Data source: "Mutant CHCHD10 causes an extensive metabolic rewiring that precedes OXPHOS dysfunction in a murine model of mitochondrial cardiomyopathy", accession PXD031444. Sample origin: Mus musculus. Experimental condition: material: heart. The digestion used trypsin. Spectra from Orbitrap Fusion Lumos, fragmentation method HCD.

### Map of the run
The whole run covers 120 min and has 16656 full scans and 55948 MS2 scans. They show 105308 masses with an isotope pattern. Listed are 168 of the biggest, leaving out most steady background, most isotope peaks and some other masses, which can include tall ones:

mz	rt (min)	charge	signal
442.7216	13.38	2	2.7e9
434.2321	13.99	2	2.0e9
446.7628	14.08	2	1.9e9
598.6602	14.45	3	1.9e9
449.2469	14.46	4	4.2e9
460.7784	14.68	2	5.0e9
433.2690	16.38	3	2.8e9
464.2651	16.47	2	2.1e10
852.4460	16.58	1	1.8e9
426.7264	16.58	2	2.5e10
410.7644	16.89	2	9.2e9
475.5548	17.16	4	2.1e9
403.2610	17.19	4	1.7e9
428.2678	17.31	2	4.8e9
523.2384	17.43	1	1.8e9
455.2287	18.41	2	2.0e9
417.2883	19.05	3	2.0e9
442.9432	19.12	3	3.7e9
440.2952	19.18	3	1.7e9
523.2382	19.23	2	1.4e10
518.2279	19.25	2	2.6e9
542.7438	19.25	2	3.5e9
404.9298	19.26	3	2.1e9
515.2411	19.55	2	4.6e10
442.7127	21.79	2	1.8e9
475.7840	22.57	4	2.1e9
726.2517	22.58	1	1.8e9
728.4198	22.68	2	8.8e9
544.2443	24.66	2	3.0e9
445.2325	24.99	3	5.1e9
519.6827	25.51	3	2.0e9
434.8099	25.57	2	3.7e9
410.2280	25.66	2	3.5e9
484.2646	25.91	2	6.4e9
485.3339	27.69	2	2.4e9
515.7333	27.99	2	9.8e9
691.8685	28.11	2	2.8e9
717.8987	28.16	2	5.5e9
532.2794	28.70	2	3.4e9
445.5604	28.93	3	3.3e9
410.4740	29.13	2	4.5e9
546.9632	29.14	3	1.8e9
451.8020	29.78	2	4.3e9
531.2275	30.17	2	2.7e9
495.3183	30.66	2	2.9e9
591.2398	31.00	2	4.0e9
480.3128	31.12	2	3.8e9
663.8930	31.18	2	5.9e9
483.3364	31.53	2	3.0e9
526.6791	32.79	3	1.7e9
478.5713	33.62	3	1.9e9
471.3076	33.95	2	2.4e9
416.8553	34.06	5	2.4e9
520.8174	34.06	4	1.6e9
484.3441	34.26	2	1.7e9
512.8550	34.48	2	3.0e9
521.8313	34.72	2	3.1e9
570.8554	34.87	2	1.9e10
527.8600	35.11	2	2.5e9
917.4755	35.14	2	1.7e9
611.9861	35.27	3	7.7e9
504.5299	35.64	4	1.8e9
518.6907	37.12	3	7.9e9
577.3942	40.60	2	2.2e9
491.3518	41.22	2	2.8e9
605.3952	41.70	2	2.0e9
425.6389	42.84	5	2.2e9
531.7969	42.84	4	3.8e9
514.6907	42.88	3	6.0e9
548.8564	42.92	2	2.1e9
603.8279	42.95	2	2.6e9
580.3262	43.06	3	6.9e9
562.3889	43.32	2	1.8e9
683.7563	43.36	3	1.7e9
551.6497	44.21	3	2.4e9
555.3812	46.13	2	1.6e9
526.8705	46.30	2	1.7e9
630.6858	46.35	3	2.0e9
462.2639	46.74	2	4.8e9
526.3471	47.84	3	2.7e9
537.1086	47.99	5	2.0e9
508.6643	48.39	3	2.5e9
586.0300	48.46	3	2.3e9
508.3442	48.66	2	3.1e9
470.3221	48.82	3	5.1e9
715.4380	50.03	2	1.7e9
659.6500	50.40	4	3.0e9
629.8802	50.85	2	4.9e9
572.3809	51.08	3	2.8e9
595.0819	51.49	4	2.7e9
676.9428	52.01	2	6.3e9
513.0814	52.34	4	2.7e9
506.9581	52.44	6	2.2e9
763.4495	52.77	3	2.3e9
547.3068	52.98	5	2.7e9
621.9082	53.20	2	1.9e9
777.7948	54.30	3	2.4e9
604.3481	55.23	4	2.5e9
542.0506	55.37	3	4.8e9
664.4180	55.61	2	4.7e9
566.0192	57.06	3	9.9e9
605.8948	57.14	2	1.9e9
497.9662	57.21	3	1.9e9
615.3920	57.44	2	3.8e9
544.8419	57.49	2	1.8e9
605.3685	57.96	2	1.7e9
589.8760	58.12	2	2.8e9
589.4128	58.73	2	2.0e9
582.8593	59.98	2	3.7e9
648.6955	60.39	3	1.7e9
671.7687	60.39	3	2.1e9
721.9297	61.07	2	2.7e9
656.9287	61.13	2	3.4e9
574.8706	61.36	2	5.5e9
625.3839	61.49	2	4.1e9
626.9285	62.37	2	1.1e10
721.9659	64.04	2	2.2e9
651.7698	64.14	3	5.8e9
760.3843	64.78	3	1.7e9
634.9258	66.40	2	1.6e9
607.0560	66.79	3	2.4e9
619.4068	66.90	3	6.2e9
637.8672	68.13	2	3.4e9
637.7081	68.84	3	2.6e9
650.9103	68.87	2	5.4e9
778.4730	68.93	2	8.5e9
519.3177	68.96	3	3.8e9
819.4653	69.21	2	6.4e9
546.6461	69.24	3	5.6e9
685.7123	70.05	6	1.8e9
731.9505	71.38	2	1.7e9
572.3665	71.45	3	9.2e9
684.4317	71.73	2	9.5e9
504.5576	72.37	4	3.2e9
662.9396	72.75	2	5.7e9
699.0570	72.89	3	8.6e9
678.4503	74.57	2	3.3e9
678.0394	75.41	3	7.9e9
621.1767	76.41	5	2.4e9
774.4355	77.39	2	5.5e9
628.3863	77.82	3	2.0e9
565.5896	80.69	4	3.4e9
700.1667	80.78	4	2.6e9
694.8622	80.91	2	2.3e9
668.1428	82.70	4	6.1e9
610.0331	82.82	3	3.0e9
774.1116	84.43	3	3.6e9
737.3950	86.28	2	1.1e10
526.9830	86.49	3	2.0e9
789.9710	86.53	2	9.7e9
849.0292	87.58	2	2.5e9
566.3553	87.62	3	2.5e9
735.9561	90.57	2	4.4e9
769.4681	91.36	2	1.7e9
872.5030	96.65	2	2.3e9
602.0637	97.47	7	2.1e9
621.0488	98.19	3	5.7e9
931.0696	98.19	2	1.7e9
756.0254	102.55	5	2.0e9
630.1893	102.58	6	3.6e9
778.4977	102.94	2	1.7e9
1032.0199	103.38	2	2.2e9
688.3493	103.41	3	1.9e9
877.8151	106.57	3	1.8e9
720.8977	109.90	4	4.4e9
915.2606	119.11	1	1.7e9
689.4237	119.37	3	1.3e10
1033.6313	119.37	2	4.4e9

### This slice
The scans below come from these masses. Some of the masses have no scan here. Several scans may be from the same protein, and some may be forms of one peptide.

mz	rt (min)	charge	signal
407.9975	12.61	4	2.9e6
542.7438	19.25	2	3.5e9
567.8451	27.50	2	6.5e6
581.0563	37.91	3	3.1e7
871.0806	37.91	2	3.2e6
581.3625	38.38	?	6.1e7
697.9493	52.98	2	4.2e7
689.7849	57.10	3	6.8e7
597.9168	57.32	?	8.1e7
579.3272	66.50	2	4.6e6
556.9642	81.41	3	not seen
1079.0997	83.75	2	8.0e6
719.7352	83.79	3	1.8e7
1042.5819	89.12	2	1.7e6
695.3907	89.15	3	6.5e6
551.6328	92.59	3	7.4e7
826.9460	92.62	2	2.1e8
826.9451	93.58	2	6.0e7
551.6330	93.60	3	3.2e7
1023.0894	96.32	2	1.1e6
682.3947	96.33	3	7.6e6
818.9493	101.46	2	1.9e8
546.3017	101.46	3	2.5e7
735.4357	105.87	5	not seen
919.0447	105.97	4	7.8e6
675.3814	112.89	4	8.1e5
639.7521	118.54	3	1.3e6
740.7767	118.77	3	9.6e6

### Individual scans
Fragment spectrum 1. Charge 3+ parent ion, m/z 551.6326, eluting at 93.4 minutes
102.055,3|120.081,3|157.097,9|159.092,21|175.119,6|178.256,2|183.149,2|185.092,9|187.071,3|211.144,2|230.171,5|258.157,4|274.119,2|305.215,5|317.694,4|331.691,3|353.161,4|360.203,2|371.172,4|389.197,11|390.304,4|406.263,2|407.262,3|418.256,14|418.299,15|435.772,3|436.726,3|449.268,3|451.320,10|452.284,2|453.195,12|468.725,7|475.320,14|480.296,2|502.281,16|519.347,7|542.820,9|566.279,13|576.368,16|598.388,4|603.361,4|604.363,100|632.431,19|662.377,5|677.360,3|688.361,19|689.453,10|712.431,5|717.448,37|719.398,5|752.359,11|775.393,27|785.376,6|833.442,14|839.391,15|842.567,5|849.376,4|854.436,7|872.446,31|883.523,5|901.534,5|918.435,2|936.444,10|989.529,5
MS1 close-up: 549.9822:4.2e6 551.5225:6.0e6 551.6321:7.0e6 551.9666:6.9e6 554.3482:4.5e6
Peak annotations: 175.119 y1; 453.195 y3; 566.279 y4; 752.359 y5; 839.391 y6; 936.444 y7; 468.725 y7(2+); 418.299 b1; 475.320 b2; 604.363 b3; 717.448 b4; 901.534 b6; 258.157 y2-CH4SO; 389.197 y3-CH4SO; 502.281 y4-CH4SO; 688.361 y5-CH4SO; 775.393 y6-CH4SO; 872.446 y7-CH4SO; 918.435 y7-H2O; 436.726 y7-CH4SO(2+); 883.523 b6-H2O; 390.304 a1; 576.368 a3; 689.453 a4; 157.097 internal PS-CO; 183.149 internal LP-CO; 185.092 internal PS; 187.071 internal GE; 211.144 internal LP; 274.119 internal SW; 353.161 internal PSW-H2O; 371.172 internal PSW; 102.055 Imm-E; 159.092 Imm-W; 305.215 intact tag
Peptide call: [TMTpro]-LGELPSWIMM[Oxidation]R
Confidence: 60%
Next best: [TMTpro]-LGELPSWIM[Oxidation]MR (prob. 40%)

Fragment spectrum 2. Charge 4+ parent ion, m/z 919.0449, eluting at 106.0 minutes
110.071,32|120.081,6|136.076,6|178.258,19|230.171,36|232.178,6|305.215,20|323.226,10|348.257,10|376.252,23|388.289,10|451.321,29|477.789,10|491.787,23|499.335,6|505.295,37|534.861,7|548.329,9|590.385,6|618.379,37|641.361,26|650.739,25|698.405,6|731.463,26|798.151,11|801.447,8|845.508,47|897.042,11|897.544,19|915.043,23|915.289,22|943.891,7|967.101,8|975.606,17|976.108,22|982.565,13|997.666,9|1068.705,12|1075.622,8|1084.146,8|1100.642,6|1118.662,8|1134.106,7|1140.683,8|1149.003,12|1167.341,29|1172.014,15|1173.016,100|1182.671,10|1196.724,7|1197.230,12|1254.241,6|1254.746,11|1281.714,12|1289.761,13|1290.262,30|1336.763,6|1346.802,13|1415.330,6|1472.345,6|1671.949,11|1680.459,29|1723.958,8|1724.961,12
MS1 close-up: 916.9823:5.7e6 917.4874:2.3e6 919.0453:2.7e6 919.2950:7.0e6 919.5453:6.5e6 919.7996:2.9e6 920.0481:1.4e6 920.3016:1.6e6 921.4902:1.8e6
Peak annotations: 451.321 y1; 997.666 y3; 499.335 y3(2+); 1068.705 y4; 534.861 y4(2+); 975.606 y11(2+); 650.739 y11(3+); 1196.724 y15(2+); 798.151 y15(3+); 1254.241 y16(2+); 1289.761 y17(2+); 376.252 b1; 505.295 b2; 618.379 b3; 731.463 b4; 845.508 b5; 982.565 b6; 491.787 b6(2+); 548.329 b7(2+); 1281.714 b9; 641.361 b9(2+); 1723.958 b13; 348.257 a1; 590.385 a3; 110.071 Imm-H; 305.215 intact tag; 976.108 y11(2+)+i; 1197.230 y15(2+)+i; 1254.746 y16(2+)+i; 1290.262 y17(2+)+i; 1724.961 b13+i
Peptide call: [TMTpro]-AEIINHLADLLTDQREEILLANK[TMTpro]K[TMTpro]
Confidence: 99%
Next best: -

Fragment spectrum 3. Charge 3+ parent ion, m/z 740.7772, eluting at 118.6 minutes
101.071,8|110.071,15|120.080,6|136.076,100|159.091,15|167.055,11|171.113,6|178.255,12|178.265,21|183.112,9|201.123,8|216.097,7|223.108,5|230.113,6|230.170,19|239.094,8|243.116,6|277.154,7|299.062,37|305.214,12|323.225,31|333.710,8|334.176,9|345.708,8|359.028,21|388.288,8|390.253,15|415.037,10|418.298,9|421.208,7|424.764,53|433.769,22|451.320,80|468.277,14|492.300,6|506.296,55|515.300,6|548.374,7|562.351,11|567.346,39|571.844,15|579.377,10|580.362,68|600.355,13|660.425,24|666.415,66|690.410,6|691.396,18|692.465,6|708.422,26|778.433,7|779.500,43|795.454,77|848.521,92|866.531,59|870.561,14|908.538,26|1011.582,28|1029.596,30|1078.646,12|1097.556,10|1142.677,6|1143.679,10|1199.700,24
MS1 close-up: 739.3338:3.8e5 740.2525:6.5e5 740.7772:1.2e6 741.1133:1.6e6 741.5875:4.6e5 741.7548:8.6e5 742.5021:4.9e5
Peak annotations: 451.320 y1; 580.362 y2; 708.422 y3; 795.454 y4; 908.538 y5; 1078.646 y7; 468.277 b1; 567.346 b2; 666.415 b3; 779.500 b4; 866.531 b5; 1029.596 b6; 1142.677 b7; 1199.700 b8; 562.351 y2-H2O; 690.410 y3-H2O; 691.396 y3-NH3; 345.708 y3-H2O(2+); 778.433 y4-NH3; 848.521 b5-H2O; 1011.582 b6-H2O; 171.113 internal LG; 183.112 internal LS-H2O; 201.123 internal LS; 216.097 internal SQ; 277.154 internal YL; 334.176 internal YLG; 421.208 internal SYLG; 101.071 Imm-Q; 136.076 Imm-Y; 305.214 intact tag
Peptide call: [TMTpro]-YVVLSYLGLLSQEK[TMTpro]
Confidence: 99%
Next best: -

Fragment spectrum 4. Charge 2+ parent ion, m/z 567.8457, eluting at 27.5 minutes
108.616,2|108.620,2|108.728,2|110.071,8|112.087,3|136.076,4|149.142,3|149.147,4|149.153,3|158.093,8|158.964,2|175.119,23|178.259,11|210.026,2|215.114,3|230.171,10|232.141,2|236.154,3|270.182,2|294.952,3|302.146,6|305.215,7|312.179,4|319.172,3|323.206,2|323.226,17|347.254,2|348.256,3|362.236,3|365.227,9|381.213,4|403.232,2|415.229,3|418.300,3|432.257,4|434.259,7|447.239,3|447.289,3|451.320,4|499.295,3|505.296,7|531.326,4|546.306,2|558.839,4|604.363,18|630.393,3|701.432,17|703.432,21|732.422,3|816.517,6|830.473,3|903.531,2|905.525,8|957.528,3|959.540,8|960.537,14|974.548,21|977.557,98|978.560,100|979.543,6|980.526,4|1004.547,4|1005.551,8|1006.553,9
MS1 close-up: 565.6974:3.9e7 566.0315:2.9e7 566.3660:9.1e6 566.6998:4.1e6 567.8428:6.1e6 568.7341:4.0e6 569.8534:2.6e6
Peak annotations: 175.119 y1; 232.141 y2; 319.172 y3; 432.257 y4; 531.326 y5; 630.393 y6; 701.432 y7; 434.259 b1; 505.296 b2; 604.363 b3; 703.432 b4; 816.517 b5; 158.093 y1-NH3; 215.114 y2-NH3; 302.146 y3-NH3; 415.229 y4-NH3; 558.839 parent-H2O(2+); 270.182 internal AVV; 112.087 Imm-R-NH3; 305.215 intact tag
Peptide call: [TMTpro]-EAVVISGR
Confidence: 99%
Next best: -

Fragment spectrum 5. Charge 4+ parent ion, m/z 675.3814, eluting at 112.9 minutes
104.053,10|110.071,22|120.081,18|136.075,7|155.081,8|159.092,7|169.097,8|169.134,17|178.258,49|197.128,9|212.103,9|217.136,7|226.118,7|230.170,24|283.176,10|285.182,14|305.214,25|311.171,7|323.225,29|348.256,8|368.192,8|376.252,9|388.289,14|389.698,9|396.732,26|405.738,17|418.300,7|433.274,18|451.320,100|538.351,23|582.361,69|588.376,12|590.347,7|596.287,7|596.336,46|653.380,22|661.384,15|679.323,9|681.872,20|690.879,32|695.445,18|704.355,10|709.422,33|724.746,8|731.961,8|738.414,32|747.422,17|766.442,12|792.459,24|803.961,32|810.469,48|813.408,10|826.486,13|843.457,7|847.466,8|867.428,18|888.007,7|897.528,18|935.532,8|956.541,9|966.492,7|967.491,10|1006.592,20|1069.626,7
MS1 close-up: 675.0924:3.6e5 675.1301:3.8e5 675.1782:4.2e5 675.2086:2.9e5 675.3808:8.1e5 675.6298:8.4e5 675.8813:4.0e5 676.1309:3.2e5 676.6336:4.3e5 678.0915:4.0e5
Peak annotations: 451.320 y1; 582.361 y2; 695.445 y3; 826.486 y4; 897.528 y5; 376.252 b1; 433.274 b2; 596.336 b3; 709.422 b4; 810.469 b5; 1006.592 b7; 792.459 b5-H2O; 348.256 a1; 212.103 internal PGG; 311.171 internal VPGG; 368.192 internal PGGVG; 104.053 Imm-M; 136.075 Imm-Y; 305.214 intact tag
Peptide call: [TMTpro]-AGYITPVPGGVGPMTVAMLMK[TMTpro]
Confidence: 99%
Next best: -

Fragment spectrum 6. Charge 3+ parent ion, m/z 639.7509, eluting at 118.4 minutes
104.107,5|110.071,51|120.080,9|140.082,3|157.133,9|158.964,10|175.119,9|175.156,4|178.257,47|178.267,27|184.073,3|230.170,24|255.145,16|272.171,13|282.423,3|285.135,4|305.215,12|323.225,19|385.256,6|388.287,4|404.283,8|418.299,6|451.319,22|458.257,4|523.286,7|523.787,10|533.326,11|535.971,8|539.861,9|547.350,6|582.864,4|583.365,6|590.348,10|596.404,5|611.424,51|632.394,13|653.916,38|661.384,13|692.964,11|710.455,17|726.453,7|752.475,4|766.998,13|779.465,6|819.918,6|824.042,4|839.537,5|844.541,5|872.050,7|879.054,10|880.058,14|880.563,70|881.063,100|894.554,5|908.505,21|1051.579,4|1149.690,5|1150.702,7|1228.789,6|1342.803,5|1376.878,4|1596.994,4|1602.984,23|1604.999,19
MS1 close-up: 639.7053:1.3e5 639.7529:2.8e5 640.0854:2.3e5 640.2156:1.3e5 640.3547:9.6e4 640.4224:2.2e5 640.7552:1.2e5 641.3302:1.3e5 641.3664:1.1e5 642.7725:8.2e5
Peak annotations: 175.119 y1; 272.171 y2; 385.256 y3; 611.424 y5; 726.453 y6; 839.537 y7; 692.964 y9(2+); 418.299 b1; 533.326 b2; 539.861 b4(2+); 596.404 b5(2+); 653.916 b6(2+); 710.455 b7(2+); 766.998 b8(2+); 255.145 y2-NH3; 305.215 intact tag
Peptide call: [TMTpro]-LDK[TMTpro]IIDLIIPR
Confidence: 99%
Next best: -

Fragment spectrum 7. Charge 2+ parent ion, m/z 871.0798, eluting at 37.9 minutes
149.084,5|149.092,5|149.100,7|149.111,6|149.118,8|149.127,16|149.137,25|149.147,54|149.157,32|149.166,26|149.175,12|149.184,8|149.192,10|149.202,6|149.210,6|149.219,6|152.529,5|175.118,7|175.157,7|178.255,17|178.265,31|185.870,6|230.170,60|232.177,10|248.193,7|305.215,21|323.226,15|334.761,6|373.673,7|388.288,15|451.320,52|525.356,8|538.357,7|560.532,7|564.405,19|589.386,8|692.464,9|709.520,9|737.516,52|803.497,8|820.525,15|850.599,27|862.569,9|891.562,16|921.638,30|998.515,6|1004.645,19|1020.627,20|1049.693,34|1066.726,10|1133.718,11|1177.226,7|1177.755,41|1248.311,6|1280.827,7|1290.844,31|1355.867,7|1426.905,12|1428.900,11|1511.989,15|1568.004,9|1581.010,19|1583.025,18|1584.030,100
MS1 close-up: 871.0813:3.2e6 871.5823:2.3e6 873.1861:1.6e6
Peak annotations: 451.320 y1; 564.405 y2; 692.464 y3; 820.525 y4; 891.562 y5; 1004.645 y6; 737.516 b1; 850.599 b2; 921.638 b3; 1049.693 b4; 525.356 b4(2+); 1177.755 b5; 589.386 b5(2+); 1290.844 b6; 803.497 y4-NH3; 709.520 a1; 862.569 parent-NH3(2+); 305.215 intact tag
Peptide call: [TMTpro]-K[TMTpro]LAQQIK[TMTpro]
Confidence: 99%
Next best: -

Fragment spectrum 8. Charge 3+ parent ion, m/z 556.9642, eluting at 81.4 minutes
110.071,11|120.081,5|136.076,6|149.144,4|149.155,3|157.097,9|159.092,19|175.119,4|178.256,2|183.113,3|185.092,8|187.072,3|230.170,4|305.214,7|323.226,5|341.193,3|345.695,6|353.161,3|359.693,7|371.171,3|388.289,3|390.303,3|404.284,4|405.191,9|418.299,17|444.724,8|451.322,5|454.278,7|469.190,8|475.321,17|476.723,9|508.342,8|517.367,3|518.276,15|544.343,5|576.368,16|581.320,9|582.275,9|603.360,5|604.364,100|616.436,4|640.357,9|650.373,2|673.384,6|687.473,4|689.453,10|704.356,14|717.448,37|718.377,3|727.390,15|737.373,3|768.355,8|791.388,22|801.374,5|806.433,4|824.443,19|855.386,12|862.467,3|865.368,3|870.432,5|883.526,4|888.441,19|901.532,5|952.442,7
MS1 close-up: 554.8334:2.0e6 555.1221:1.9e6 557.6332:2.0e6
Peak annotations: 175.119 y1; 469.190 y3; 582.275 y4; 768.355 y5; 855.386 y6; 952.442 y7; 476.723 y7(2+); 418.299 b1; 475.321 b2; 604.364 b3; 717.448 b4; 901.532 b6; 405.191 y3-CH4SO; 518.276 y4-CH4SO; 704.356 y5-CH4SO; 791.388 y6-CH4SO; 888.441 y7-CH4SO; 444.724 y7-CH4SO(2+); 883.526 b6-H2O; 390.303 a1; 576.368 a3; 689.453 a4; 157.097 internal PS-CO; 185.092 internal PS; 187.072 internal GE; 353.161 internal PSW-H2O; 371.171 internal PSW; 159.092 Imm-W; 305.214 intact tag
Peptide call: [TMTpro]-LGELPSWIM[Oxidation]M[Oxidation]R
Confidence: 99%
Next best: -

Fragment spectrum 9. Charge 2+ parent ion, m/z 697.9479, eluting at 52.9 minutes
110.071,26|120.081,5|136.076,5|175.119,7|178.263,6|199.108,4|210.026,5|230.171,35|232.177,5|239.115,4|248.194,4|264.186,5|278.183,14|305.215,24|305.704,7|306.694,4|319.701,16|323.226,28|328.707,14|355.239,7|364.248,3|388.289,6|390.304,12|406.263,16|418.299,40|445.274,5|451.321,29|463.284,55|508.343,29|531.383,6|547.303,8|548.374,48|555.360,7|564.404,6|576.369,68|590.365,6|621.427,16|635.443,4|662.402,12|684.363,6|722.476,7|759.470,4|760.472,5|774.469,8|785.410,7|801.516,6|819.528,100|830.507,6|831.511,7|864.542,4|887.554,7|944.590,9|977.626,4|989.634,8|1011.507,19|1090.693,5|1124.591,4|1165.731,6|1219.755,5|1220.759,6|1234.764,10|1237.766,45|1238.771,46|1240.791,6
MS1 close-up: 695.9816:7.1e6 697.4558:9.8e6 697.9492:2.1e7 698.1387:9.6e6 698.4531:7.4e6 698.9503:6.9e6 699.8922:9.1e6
Peak annotations: 451.321 y1; 508.343 y2; 621.427 y3; 722.476 y4; 819.528 y5; 989.634 y7; 406.263 b1; 463.284 b2; 576.369 b3; 774.469 b5; 887.554 b6; 801.516 y5-H2O; 445.274 b2-H2O; 548.374 a3; 199.108 internal PT; 305.215 intact tag
Peptide call: [TMTpro]-TGIPTLGK[TMTpro]
Confidence: 99%
Next best: -

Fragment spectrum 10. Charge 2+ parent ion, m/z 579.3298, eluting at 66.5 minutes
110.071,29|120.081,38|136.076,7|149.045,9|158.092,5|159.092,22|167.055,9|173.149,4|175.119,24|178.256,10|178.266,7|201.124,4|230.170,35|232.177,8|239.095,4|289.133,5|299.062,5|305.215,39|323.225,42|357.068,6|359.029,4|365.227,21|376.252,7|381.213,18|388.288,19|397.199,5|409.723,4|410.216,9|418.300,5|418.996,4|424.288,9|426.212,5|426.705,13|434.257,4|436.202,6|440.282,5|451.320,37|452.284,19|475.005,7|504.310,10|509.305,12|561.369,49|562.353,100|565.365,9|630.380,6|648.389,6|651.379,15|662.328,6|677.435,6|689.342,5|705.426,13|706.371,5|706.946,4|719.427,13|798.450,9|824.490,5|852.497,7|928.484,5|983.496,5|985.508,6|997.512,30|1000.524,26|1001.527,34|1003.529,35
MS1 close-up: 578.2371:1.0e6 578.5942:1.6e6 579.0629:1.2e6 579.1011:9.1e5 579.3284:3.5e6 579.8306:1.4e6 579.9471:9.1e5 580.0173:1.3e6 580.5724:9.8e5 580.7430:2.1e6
Peak annotations: 175.119 y1; 706.371 y6; 452.284 b1; 509.305 b2; 705.426 b4; 852.497 b5; 158.092 y1-NH3; 289.133 y2-NH3; 436.202 y3-NH3; 689.342 y6-NH3; 424.288 a1; 677.435 a4; 120.081 Imm-F; 305.215 intact tag
Peptide call: [TMTpro]-FGPVFMR
Confidence: 99%
Next best: -

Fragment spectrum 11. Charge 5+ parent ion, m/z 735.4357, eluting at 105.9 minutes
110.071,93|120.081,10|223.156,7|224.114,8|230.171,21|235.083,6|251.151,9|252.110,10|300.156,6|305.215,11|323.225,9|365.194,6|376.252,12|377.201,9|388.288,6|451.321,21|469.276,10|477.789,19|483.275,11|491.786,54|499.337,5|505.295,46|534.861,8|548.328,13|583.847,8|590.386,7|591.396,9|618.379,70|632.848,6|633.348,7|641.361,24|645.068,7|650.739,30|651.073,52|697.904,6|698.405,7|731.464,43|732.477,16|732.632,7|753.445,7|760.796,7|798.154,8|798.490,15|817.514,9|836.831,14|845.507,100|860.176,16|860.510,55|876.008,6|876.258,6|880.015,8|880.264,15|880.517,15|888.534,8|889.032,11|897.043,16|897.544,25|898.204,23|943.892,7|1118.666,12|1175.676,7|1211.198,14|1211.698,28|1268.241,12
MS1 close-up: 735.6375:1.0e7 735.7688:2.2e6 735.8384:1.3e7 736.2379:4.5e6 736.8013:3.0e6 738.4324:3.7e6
The same neutral mass as scan 2, at another charge and at about the same time. The peaks in common include that scan's b6(2+), b7(2+), b9(2+), y1, y3(2+), y4(2+), y11(3+) and y15(3+).
Peak annotations: 451.321 y1; 499.337 y3(2+); 534.861 y4(2+); 591.396 y5(2+); 650.739 y11(3+); 798.154 y15(3+); 860.176 y17(3+); 376.252 b1; 505.295 b2; 618.379 b3; 731.464 b4; 845.507 b5; 491.786 b6(2+); 548.328 b7(2+); 583.847 b8(2+); 641.361 b9(2+); 697.904 b10(2+); 483.275 b6-NH3(2+); 632.848 b9-NH3(2+); 590.386 a3; 817.514 a5; 223.156 internal HL-CO; 224.114 internal NH-CO; 251.151 internal HL; 252.110 internal NH; 300.156 internal LAD; 365.194 internal INH; 110.071 Imm-H; 305.215 intact tag; 633.348 b9-NH3(2+)+i; 651.073 y11(3+)+i; 698.405 b10(2+)+i; 798.490 y15(3+)+i
Peptide call: [TMTpro]-AEIINHLADLLTDQREEILLANK[TMTpro]K[TMTpro]
Confidence: 99%
Next best: -

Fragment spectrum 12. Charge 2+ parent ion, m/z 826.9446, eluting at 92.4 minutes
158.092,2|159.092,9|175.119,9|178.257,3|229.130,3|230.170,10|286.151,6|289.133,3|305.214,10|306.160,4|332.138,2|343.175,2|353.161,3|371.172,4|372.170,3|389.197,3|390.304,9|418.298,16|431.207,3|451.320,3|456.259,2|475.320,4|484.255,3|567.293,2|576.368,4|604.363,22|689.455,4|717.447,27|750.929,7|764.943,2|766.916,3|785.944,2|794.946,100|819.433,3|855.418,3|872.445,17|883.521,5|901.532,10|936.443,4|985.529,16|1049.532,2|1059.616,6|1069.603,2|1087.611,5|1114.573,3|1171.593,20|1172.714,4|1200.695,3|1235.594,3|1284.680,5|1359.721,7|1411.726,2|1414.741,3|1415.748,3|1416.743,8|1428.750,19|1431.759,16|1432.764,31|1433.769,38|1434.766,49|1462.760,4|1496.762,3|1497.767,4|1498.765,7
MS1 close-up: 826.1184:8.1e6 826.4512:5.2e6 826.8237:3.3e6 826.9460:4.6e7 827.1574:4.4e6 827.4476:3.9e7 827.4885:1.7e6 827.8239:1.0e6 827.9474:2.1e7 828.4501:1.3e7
Relative to scan 8, this peptide measures about 16.00 Da lighter. Recurring here: scan 8's b1, b2, b3, b4, b6 and y1. Shifted by that mass: scan 8's y7 to 936.443.
Peak annotations: 175.119 y1; 306.160 y2; 936.443 y7; 1049.532 y8; 1235.594 y10; 418.298 b1; 475.320 b2; 604.363 b3; 717.447 b4; 901.532 b6; 1087.611 b7; 1200.695 b8; 158.092 y1-NH3; 289.133 y2-NH3; 389.197 y3-CH4SO; 872.445 y7-CH4SO; 985.529 y8-CH4SO; 1114.573 y9-CH4SO; 1171.593 y10-CH4SO; 883.521 b6-H2O; 1069.603 b7-H2O; 390.304 a1; 576.368 a3; 689.455 a4; 1059.616 a7; 794.946 parent-CH4SO(2+); 353.161 internal PSW-H2O; 371.172 internal PSW; 484.255 internal LPSW; 159.092 Imm-W; 305.214 intact tag
Peptide call: [TMTpro]-LGELPSWIM[Oxidation]MR
Confidence: 99%
Next best: -

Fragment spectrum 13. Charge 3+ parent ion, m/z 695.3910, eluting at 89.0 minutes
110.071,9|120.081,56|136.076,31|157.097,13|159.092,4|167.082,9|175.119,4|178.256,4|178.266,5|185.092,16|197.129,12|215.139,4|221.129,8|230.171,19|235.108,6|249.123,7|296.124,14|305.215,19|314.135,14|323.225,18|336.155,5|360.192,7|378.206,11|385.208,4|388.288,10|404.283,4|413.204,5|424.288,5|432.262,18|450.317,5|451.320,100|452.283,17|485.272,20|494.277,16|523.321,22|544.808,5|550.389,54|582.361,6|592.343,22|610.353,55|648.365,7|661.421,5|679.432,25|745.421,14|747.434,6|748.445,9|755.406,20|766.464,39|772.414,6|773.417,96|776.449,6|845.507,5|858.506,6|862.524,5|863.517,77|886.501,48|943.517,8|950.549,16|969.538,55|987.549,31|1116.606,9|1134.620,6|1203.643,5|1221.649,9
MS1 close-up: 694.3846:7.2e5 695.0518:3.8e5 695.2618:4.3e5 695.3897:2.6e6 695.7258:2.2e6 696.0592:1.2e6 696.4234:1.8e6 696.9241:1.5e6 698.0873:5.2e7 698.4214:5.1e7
Peak annotations: 451.320 y1; 550.389 y2; 679.432 y3; 766.464 y4; 863.517 y5; 432.262 y5(2+); 950.549 y6; 452.283 b1; 523.321 b2; 610.353 b3; 773.417 b4; 886.501 b5; 987.549 b6; 1134.620 b7; 1221.649 b8; 661.421 y3-H2O; 845.507 y5-H2O; 772.414 y11-H2O(2+); 592.343 b3-H2O; 755.406 b4-H2O; 969.538 b6-H2O; 1116.606 b7-H2O; 1203.643 b8-H2O; 424.288 a1; 582.361 a3; 745.421 a4; 858.506 a5; 157.097 internal SP-CO; 167.082 internal SP-H2O; 185.092 internal SP; 197.129 internal LT-H2O; 215.139 internal LT; 221.129 internal TF-CO; 235.108 internal FS; 249.123 internal TF; 296.124 internal PSE-H2O; 314.135 internal PSE; 336.155 internal TFS; 360.192 internal YLT-H2O; 378.206 internal YLT; 413.204 internal PSEV; 120.081 Imm-F; 136.076 Imm-Y; 305.215 intact tag
Peptide call: [TMTpro]-FASYLTFSPSEVK[TMTpro]
Confidence: 99%
Next best: -

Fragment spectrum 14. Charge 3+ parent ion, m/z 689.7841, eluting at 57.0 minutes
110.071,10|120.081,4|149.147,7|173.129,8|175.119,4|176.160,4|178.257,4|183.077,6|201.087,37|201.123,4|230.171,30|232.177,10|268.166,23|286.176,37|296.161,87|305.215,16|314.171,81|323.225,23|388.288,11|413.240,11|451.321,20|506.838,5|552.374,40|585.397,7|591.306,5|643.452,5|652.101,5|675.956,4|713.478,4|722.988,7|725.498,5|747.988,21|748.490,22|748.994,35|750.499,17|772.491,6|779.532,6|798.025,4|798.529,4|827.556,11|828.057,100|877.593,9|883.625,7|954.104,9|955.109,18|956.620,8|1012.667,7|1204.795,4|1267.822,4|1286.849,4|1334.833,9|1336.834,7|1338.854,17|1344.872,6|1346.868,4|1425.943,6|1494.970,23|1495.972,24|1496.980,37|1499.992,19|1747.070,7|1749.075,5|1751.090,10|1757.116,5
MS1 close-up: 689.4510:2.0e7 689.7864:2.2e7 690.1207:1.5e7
Peak annotations: 451.321 y1; 883.625 y2; 1012.667 y3; 506.838 y3(2+); 722.988 y4(2+); 779.532 y5(2+); 828.057 y6(2+); 877.593 y7(2+); 585.397 y7(3+); 652.101 y9(3+); 201.087 b2; 314.171 b3; 413.240 b4; 183.077 b2-H2O; 296.161 b3-H2O; 286.176 a3; 173.129 internal SL-CO; 201.123 internal SL; 643.452 internal PLK[TMTpro]; 772.491 internal PLK[TMTpro]E; 1204.795 internal PLK[TMTpro]EK[TMTpro]; 305.215 intact tag
Peptide call: [Acetyl]-ASLVPLK[TMTpro]EK[TMTpro]K[TMTpro]
Confidence: 99%
Next best: -

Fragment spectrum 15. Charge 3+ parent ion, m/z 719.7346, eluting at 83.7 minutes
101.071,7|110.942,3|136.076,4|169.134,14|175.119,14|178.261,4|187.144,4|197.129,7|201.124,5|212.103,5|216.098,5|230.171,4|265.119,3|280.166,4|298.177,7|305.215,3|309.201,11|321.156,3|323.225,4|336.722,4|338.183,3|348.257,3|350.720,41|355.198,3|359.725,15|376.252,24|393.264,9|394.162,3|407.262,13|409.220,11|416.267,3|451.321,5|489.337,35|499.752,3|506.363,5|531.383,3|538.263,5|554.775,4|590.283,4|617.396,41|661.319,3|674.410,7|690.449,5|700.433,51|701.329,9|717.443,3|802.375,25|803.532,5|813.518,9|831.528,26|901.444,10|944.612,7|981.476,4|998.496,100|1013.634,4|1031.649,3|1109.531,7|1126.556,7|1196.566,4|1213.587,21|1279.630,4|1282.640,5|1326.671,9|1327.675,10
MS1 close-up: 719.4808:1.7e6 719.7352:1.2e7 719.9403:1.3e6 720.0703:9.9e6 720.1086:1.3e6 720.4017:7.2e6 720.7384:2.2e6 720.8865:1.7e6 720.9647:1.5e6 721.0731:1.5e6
Peak annotations: 175.119 y1; 338.183 y2; 409.220 y3; 538.263 y4; 701.329 y5; 802.375 y6; 901.444 y7; 998.496 y8; 499.752 y8(2+); 1126.556 y9; 1213.587 y10; 1326.671 y11; 376.252 b1; 489.337 b2; 617.396 b3; 831.528 b5; 944.612 b6; 1031.649 b7; 321.156 y2-NH3; 981.476 y8-NH3; 1109.531 y9-NH3; 554.775 y9-H2O(2+); 1196.566 y10-NH3; 700.433 b4-H2O; 813.518 b5-H2O; 1013.634 b7-H2O; 348.257 a1; 803.532 a5; 169.134 internal PV-CO; 197.129 internal PV; 201.124 internal LS; 216.098 internal SQ; 265.119 internal TY; 280.166 internal PVT-H2O; 298.177 internal PVT; 394.162 internal TYE; 590.283 internal PVTYE; 661.319 internal PVTYEA; 101.071 Imm-Q; 136.076 Imm-Y; 305.215 intact tag; 1327.675 y11+i
Peptide call: [TMTpro]-ALQTILSQPVTYEAYR
Confidence: 99%
Next best: -

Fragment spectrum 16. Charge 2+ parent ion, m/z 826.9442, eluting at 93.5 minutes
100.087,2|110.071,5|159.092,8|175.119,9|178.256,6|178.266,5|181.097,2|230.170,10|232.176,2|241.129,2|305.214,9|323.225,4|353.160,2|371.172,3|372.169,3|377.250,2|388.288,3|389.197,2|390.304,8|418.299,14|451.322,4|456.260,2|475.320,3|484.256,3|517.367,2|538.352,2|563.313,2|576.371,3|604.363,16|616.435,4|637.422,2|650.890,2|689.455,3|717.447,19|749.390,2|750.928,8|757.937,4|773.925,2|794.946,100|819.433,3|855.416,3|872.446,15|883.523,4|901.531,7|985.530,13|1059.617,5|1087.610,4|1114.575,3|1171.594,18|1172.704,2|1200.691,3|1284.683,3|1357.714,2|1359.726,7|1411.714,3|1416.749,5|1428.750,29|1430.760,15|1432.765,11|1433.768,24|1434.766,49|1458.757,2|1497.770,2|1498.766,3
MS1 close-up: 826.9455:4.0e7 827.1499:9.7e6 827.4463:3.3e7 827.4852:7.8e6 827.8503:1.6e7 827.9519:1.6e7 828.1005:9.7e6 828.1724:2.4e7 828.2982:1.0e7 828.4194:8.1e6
The same precursor as scan 12. The peaks in common include scan 12's b1, b2, b3, b4, b6, b7, b8 and y1.
Peak annotations: 175.119 y1; 418.299 b1; 475.320 b2; 604.363 b3; 717.447 b4; 901.531 b6; 1087.610 b7; 1200.691 b8; 389.197 y3-CH4SO; 872.446 y7-CH4SO; 985.530 y8-CH4SO; 1114.575 y9-CH4SO; 1171.594 y10-CH4SO; 883.523 b6-H2O; 390.304 a1; 576.371 a3; 689.455 a4; 1059.617 a7; 1172.704 a8; 794.946 parent-CH4SO(2+); 159.092 Imm-W; 305.214 intact tag
Peptide call: [TMTpro]-LGELPSWIM[Oxidation]MR
Confidence: 50%
Next best: [TMTpro]-LGELPSWIMM[Oxidation]R (prob. 45%)

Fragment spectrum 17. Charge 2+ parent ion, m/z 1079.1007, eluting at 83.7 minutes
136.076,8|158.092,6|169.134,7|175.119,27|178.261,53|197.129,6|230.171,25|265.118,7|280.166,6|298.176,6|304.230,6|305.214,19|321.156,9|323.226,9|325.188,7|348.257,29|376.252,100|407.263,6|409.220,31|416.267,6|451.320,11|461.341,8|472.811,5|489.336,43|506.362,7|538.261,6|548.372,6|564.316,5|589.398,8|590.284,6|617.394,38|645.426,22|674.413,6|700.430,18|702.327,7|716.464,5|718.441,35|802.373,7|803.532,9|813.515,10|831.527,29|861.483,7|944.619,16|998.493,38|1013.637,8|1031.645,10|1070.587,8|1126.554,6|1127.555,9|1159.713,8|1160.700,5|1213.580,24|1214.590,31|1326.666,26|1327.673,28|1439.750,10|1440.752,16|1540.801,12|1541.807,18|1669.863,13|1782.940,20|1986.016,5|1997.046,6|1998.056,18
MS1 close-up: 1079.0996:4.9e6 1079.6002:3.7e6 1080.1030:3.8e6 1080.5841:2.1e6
Same neutral mass as scan 15, in a different charge state and at about the same time. Recurring here: that scan's y1, y3, y4, y6, y8, y9, y10 and y11.
Peak annotations: 175.119 y1; 409.220 y3; 538.261 y4; 802.373 y6; 998.493 y8; 1126.554 y9; 1213.580 y10; 1326.666 y11; 1439.750 y12; 1540.801 y13; 376.252 b1; 489.336 b2; 617.394 b3; 718.441 b4; 831.527 b5; 944.619 b6; 1031.645 b7; 158.092 y1-NH3; 321.156 y2-NH3; 700.430 b4-H2O; 813.515 b5-H2O; 1013.637 b7-H2O; 348.257 a1; 461.341 a2; 589.398 a3; 803.532 a5; 1070.587 parent-NH3(2+); 169.134 internal PV-CO; 197.129 internal PV; 265.118 internal TY; 280.166 internal PVT-H2O; 298.176 internal PVT; 325.188 internal QPV; 590.284 internal PVTYE; 136.076 Imm-Y; 305.214 intact tag; 1214.590 y10+i; 1327.673 y11+i; 1440.752 y12+i; 1541.807 y13+i
Peptide call: [TMTpro]-ALQTILSQPVTYEAYR
Confidence: 99%
Next best: -

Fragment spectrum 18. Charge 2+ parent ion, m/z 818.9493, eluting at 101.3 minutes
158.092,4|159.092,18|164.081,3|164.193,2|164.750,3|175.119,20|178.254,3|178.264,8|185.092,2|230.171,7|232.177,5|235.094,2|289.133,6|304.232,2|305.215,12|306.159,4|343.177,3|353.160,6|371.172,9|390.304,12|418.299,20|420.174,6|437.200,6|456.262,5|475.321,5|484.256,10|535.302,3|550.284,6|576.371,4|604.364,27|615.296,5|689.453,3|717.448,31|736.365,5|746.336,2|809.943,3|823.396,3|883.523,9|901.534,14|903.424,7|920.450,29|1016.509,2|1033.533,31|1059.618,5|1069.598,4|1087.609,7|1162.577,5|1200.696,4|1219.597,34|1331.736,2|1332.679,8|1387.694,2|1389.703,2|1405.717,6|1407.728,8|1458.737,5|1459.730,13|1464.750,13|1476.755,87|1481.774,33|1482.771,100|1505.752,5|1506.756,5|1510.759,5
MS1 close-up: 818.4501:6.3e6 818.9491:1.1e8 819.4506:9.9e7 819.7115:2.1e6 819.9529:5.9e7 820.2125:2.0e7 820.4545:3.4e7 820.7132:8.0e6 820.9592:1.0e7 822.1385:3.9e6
Against scan 12, the neutral mass is about 15.99 Da lighter. Recurring here: scan 12's b2, b3, b4, b6, b7, b8, y1 and y2. Moved by the same mass: that scan's y7 to 920.450, y8 to 1033.533, y10 to 1219.597.
Peak annotations: 175.119 y1; 306.159 y2; 437.200 y3; 550.284 y4; 736.365 y5; 823.396 y6; 920.450 y7; 1033.533 y8; 1162.577 y9; 1219.597 y10; 418.299 b1; 475.321 b2; 604.364 b3; 717.448 b4; 901.534 b6; 1087.609 b7; 1200.696 b8; 1331.736 b9; 158.092 y1-NH3; 289.133 y2-NH3; 420.174 y3-NH3; 903.424 y7-NH3; 1016.509 y8-NH3; 883.523 b6-H2O; 1069.598 b7-H2O; 390.304 a1; 576.371 a3; 689.453 a4; 1059.618 a7; 809.943 parent-H2O(2+); 185.092 internal PS; 353.160 internal PSW-H2O; 371.172 internal PSW; 484.256 internal LPSW; 615.296 internal PSWIM; 746.336 internal PSWIMM; 159.092 Imm-W; 305.215 intact tag
Peptide call: [TMTpro]-LGELPSWIMMR
Confidence: 99%
Next best: -

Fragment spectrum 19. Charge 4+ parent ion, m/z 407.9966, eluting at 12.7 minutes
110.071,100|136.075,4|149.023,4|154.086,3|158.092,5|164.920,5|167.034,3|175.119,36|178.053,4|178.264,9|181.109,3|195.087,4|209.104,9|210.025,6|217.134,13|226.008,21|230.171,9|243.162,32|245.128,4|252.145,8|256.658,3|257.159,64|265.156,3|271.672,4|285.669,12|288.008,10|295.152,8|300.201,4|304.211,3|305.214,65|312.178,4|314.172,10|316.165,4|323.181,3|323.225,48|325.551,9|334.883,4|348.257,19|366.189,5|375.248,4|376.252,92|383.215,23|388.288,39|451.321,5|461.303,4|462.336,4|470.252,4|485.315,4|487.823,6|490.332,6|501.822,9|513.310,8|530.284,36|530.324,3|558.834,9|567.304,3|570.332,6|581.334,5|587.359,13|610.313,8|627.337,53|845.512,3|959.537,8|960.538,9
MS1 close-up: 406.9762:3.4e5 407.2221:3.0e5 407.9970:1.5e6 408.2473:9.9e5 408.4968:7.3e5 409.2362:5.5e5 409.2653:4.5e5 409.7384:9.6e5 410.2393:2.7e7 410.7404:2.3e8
Peak annotations: 175.119 y1; 312.178 y2; 383.215 y3; 530.284 y4; 627.337 y5; 314.172 y5(2+); 530.324 y6(2+); 558.834 y7(2+); 376.252 b1; 513.310 b2; 257.159 b2(2+); 570.332 b3; 285.669 b3(2+); 501.822 b4(2+); 334.883 b4(3+); 158.092 y1-NH3; 295.152 y2-NH3; 366.189 y3-NH3; 610.313 y5-NH3; 348.257 a1; 485.315 a2; 181.109 internal AH-CO; 195.087 internal HG; 209.104 internal AH; 217.134 internal PF-CO; 245.128 internal PF; 316.165 internal PFA; 462.336 internal GK[TMTpro]-CO; 490.332 internal GK[TMTpro]; 110.071 Imm-H; 305.214 intact tag
Peptide call: [TMTpro]-AHGK[TMTpro]PFAHR
Confidence: 99%
Next best: -

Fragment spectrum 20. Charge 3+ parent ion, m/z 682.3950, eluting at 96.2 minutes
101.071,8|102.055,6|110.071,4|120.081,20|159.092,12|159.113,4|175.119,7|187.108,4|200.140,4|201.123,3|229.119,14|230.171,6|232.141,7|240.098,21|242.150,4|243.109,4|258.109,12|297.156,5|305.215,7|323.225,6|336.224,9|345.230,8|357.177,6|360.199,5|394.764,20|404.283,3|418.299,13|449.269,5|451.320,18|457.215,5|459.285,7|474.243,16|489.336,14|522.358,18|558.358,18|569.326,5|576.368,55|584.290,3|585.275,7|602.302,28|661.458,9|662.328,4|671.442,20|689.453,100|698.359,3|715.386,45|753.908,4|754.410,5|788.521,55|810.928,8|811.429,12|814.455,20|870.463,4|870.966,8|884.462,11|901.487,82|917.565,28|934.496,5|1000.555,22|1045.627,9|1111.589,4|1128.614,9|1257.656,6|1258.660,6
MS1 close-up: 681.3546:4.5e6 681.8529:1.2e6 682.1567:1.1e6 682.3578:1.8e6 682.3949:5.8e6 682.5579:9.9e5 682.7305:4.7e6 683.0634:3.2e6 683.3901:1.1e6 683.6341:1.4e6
Peak annotations: 175.119 y1; 232.141 y2; 360.199 y3; 474.243 y4; 602.302 y5; 715.386 y6; 814.455 y7; 901.487 y8; 1000.555 y9; 1128.614 y10; 1257.656 y11; 418.299 b1; 489.336 b2; 576.368 b3; 689.453 b4; 788.521 b5; 917.565 b6; 1045.627 b7; 457.215 y4-NH3; 585.275 y5-NH3; 698.359 y6-NH3; 884.462 y8-NH3; 1111.589 y10-NH3; 558.358 b3-H2O; 671.442 b4-H2O; 661.458 a4; 159.113 internal VS-CO; 187.108 internal VS; 201.123 internal SI; 229.119 internal VE; 240.098 internal EQ-H2O; 242.150 internal LQ; 243.109 internal QN; 258.109 internal EQ; 357.177 internal VEQ; 101.071 Imm-Q; 102.055 Imm-E; 305.215 intact tag; 1258.660 y11+i
Peptide call: [TMTpro]-LASIVEQVSVLQNQGR
Confidence: 99%
Next best: -

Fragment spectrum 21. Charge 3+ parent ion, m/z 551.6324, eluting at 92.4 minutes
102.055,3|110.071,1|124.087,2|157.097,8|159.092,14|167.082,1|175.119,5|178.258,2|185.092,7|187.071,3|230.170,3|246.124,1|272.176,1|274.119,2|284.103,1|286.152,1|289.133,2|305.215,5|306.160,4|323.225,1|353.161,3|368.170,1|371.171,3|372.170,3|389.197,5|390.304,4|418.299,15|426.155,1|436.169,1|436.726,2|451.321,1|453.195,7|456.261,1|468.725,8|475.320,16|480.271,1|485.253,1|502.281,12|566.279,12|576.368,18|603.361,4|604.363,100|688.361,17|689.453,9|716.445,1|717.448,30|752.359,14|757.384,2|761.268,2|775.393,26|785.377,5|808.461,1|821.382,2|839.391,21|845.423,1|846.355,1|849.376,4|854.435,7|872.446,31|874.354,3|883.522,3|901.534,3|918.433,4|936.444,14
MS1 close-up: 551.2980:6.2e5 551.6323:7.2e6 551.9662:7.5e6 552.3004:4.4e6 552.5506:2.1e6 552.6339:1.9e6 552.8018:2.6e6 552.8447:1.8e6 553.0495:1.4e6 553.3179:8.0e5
Same neutral mass as scan 12, in a different charge state and at about the same time. Shared peaks include that scan's b1, b2, b3, b4, b6, y1, y2 and y7.
Peak annotations: 175.119 y1; 306.160 y2; 453.195 y3; 566.279 y4; 752.359 y5; 839.391 y6; 936.444 y7; 468.725 y7(2+); 418.299 b1; 475.320 b2; 604.363 b3; 717.448 b4; 901.534 b6; 289.133 y2-NH3; 389.197 y3-CH4SO; 436.169 y3-NH3; 502.281 y4-CH4SO; 688.361 y5-CH4SO; 368.170 y5-NH3(2+); 775.393 y6-CH4SO; 821.382 y6-H2O; 872.446 y7-CH4SO; 918.433 y7-H2O; 436.726 y7-CH4SO(2+); 883.522 b6-H2O; 390.304 a1; 576.368 a3; 689.453 a4; 157.097 internal PS-CO; 167.082 internal PS-H2O; 185.092 internal PS; 187.071 internal GE; 246.124 internal SW-CO; 274.119 internal SW; 353.161 internal PSW-H2O; 371.171 internal PSW; 102.055 Imm-E; 159.092 Imm-W; 305.215 intact tag
Peptide call: [TMTpro]-LGELPSWIM[Oxidation]MR
Confidence: 98%
Next best: -

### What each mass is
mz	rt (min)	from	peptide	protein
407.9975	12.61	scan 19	[TMTpro]-AHGK[TMTpro]PFAHR	Aldh18a1
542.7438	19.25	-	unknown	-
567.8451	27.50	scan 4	[TMTpro]-EAVVISGR	Mthfd2
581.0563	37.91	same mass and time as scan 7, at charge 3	[TMTpro]-K[TMTpro]LAQQIK[TMTpro]	Mthfd2
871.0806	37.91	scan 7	[TMTpro]-K[TMTpro]LAQQIK[TMTpro]	Mthfd2
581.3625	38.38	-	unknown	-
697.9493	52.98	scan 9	[TMTpro]-TGIPTLGK[TMTpro]	Mthfd2
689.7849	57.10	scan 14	[Acetyl]-ASLVPLK[TMTpro]EK[TMTpro]K[TMTpro]	Atp5mf
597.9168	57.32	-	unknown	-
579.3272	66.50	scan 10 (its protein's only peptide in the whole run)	[TMTpro]-FGPVFMR	Ptcd2 (rests on one peptide)
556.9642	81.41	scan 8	[TMTpro]-LGELPSWIM[Oxidation]M[Oxidation]R	Atp5mf
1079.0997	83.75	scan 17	[TMTpro]-ALQTILSQPVTYEAYR	Bcl2l13
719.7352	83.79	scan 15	[TMTpro]-ALQTILSQPVTYEAYR	Bcl2l13
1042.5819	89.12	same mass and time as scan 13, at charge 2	[TMTpro]-FASYLTFSPSEVK[TMTpro]	Aldh18a1
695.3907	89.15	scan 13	[TMTpro]-FASYLTFSPSEVK[TMTpro]	Aldh18a1
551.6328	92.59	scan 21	[TMTpro]-LGELPSWIM[Oxidation]MR	Atp5mf
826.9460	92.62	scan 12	[TMTpro]-LGELPSWIM[Oxidation]MR	Atp5mf
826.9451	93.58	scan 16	[TMTpro]-LGELPSWIM[Oxidation]MR (site uncertain)	Atp5mf
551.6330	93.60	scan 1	[TMTpro]-LGELPSWIMM[Oxidation]R (site uncertain)	Atp5mf
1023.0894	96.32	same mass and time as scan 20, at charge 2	[TMTpro]-LASIVEQVSVLQNQGR	Aldh18a1
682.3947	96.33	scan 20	[TMTpro]-LASIVEQVSVLQNQGR	Aldh18a1
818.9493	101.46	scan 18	[TMTpro]-LGELPSWIMMR	Atp5mf
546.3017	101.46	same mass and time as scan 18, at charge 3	[TMTpro]-LGELPSWIMMR	Atp5mf
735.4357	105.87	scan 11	[TMTpro]-AEIINHLADLLTDQREEILLANK[TMTpro]K[TMTpro]	Aldh18a1
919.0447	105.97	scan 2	[TMTpro]-AEIINHLADLLTDQREEILLANK[TMTpro]K[TMTpro]	Aldh18a1
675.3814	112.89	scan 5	[TMTpro]-AGYITPVPGGVGPMTVAMLMK[TMTpro]	Mthfd2
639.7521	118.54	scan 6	[TMTpro]-LDK[TMTpro]IIDLIIPR	Aldh18a1
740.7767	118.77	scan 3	[TMTpro]-YVVLSYLGLLSQEK[TMTpro]	Bcl2l13

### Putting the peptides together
- Scans 1, 8, 12, 14, 16, 18 and 21: 2 peptides of ATP synthase F(0) complex subunit f, mitochondrial (Atp5mf, P56135). These scans cover residues 2-11 and 17-27 of its 88 residues.
- Scans 2, 6, 11, 13, 19 and 20: 5 peptides of Delta-1-pyrroline-5-carboxylate synthase (Aldh18a1, Q9Z110). These scans cover residues 56-64, 95-110, 386-409, 548-558 and 650-662 of its 795 residues.
- Scans 3, 15 and 17: 2 peptides of Bcl-2-like protein 13 (Bcl2l13, P59017). These scans cover residues 17-30 and 119-134 of its 434 residues.
- Scans 4, 5, 7 and 9: 4 peptides of Bifunctional methylenetetrahydrofolate dehydrogenase/cyclohydrolase, mitochondrial (Mthfd2, P18155). These scans cover residues 36-50, 187-194 and 302-322 of its 350 residues.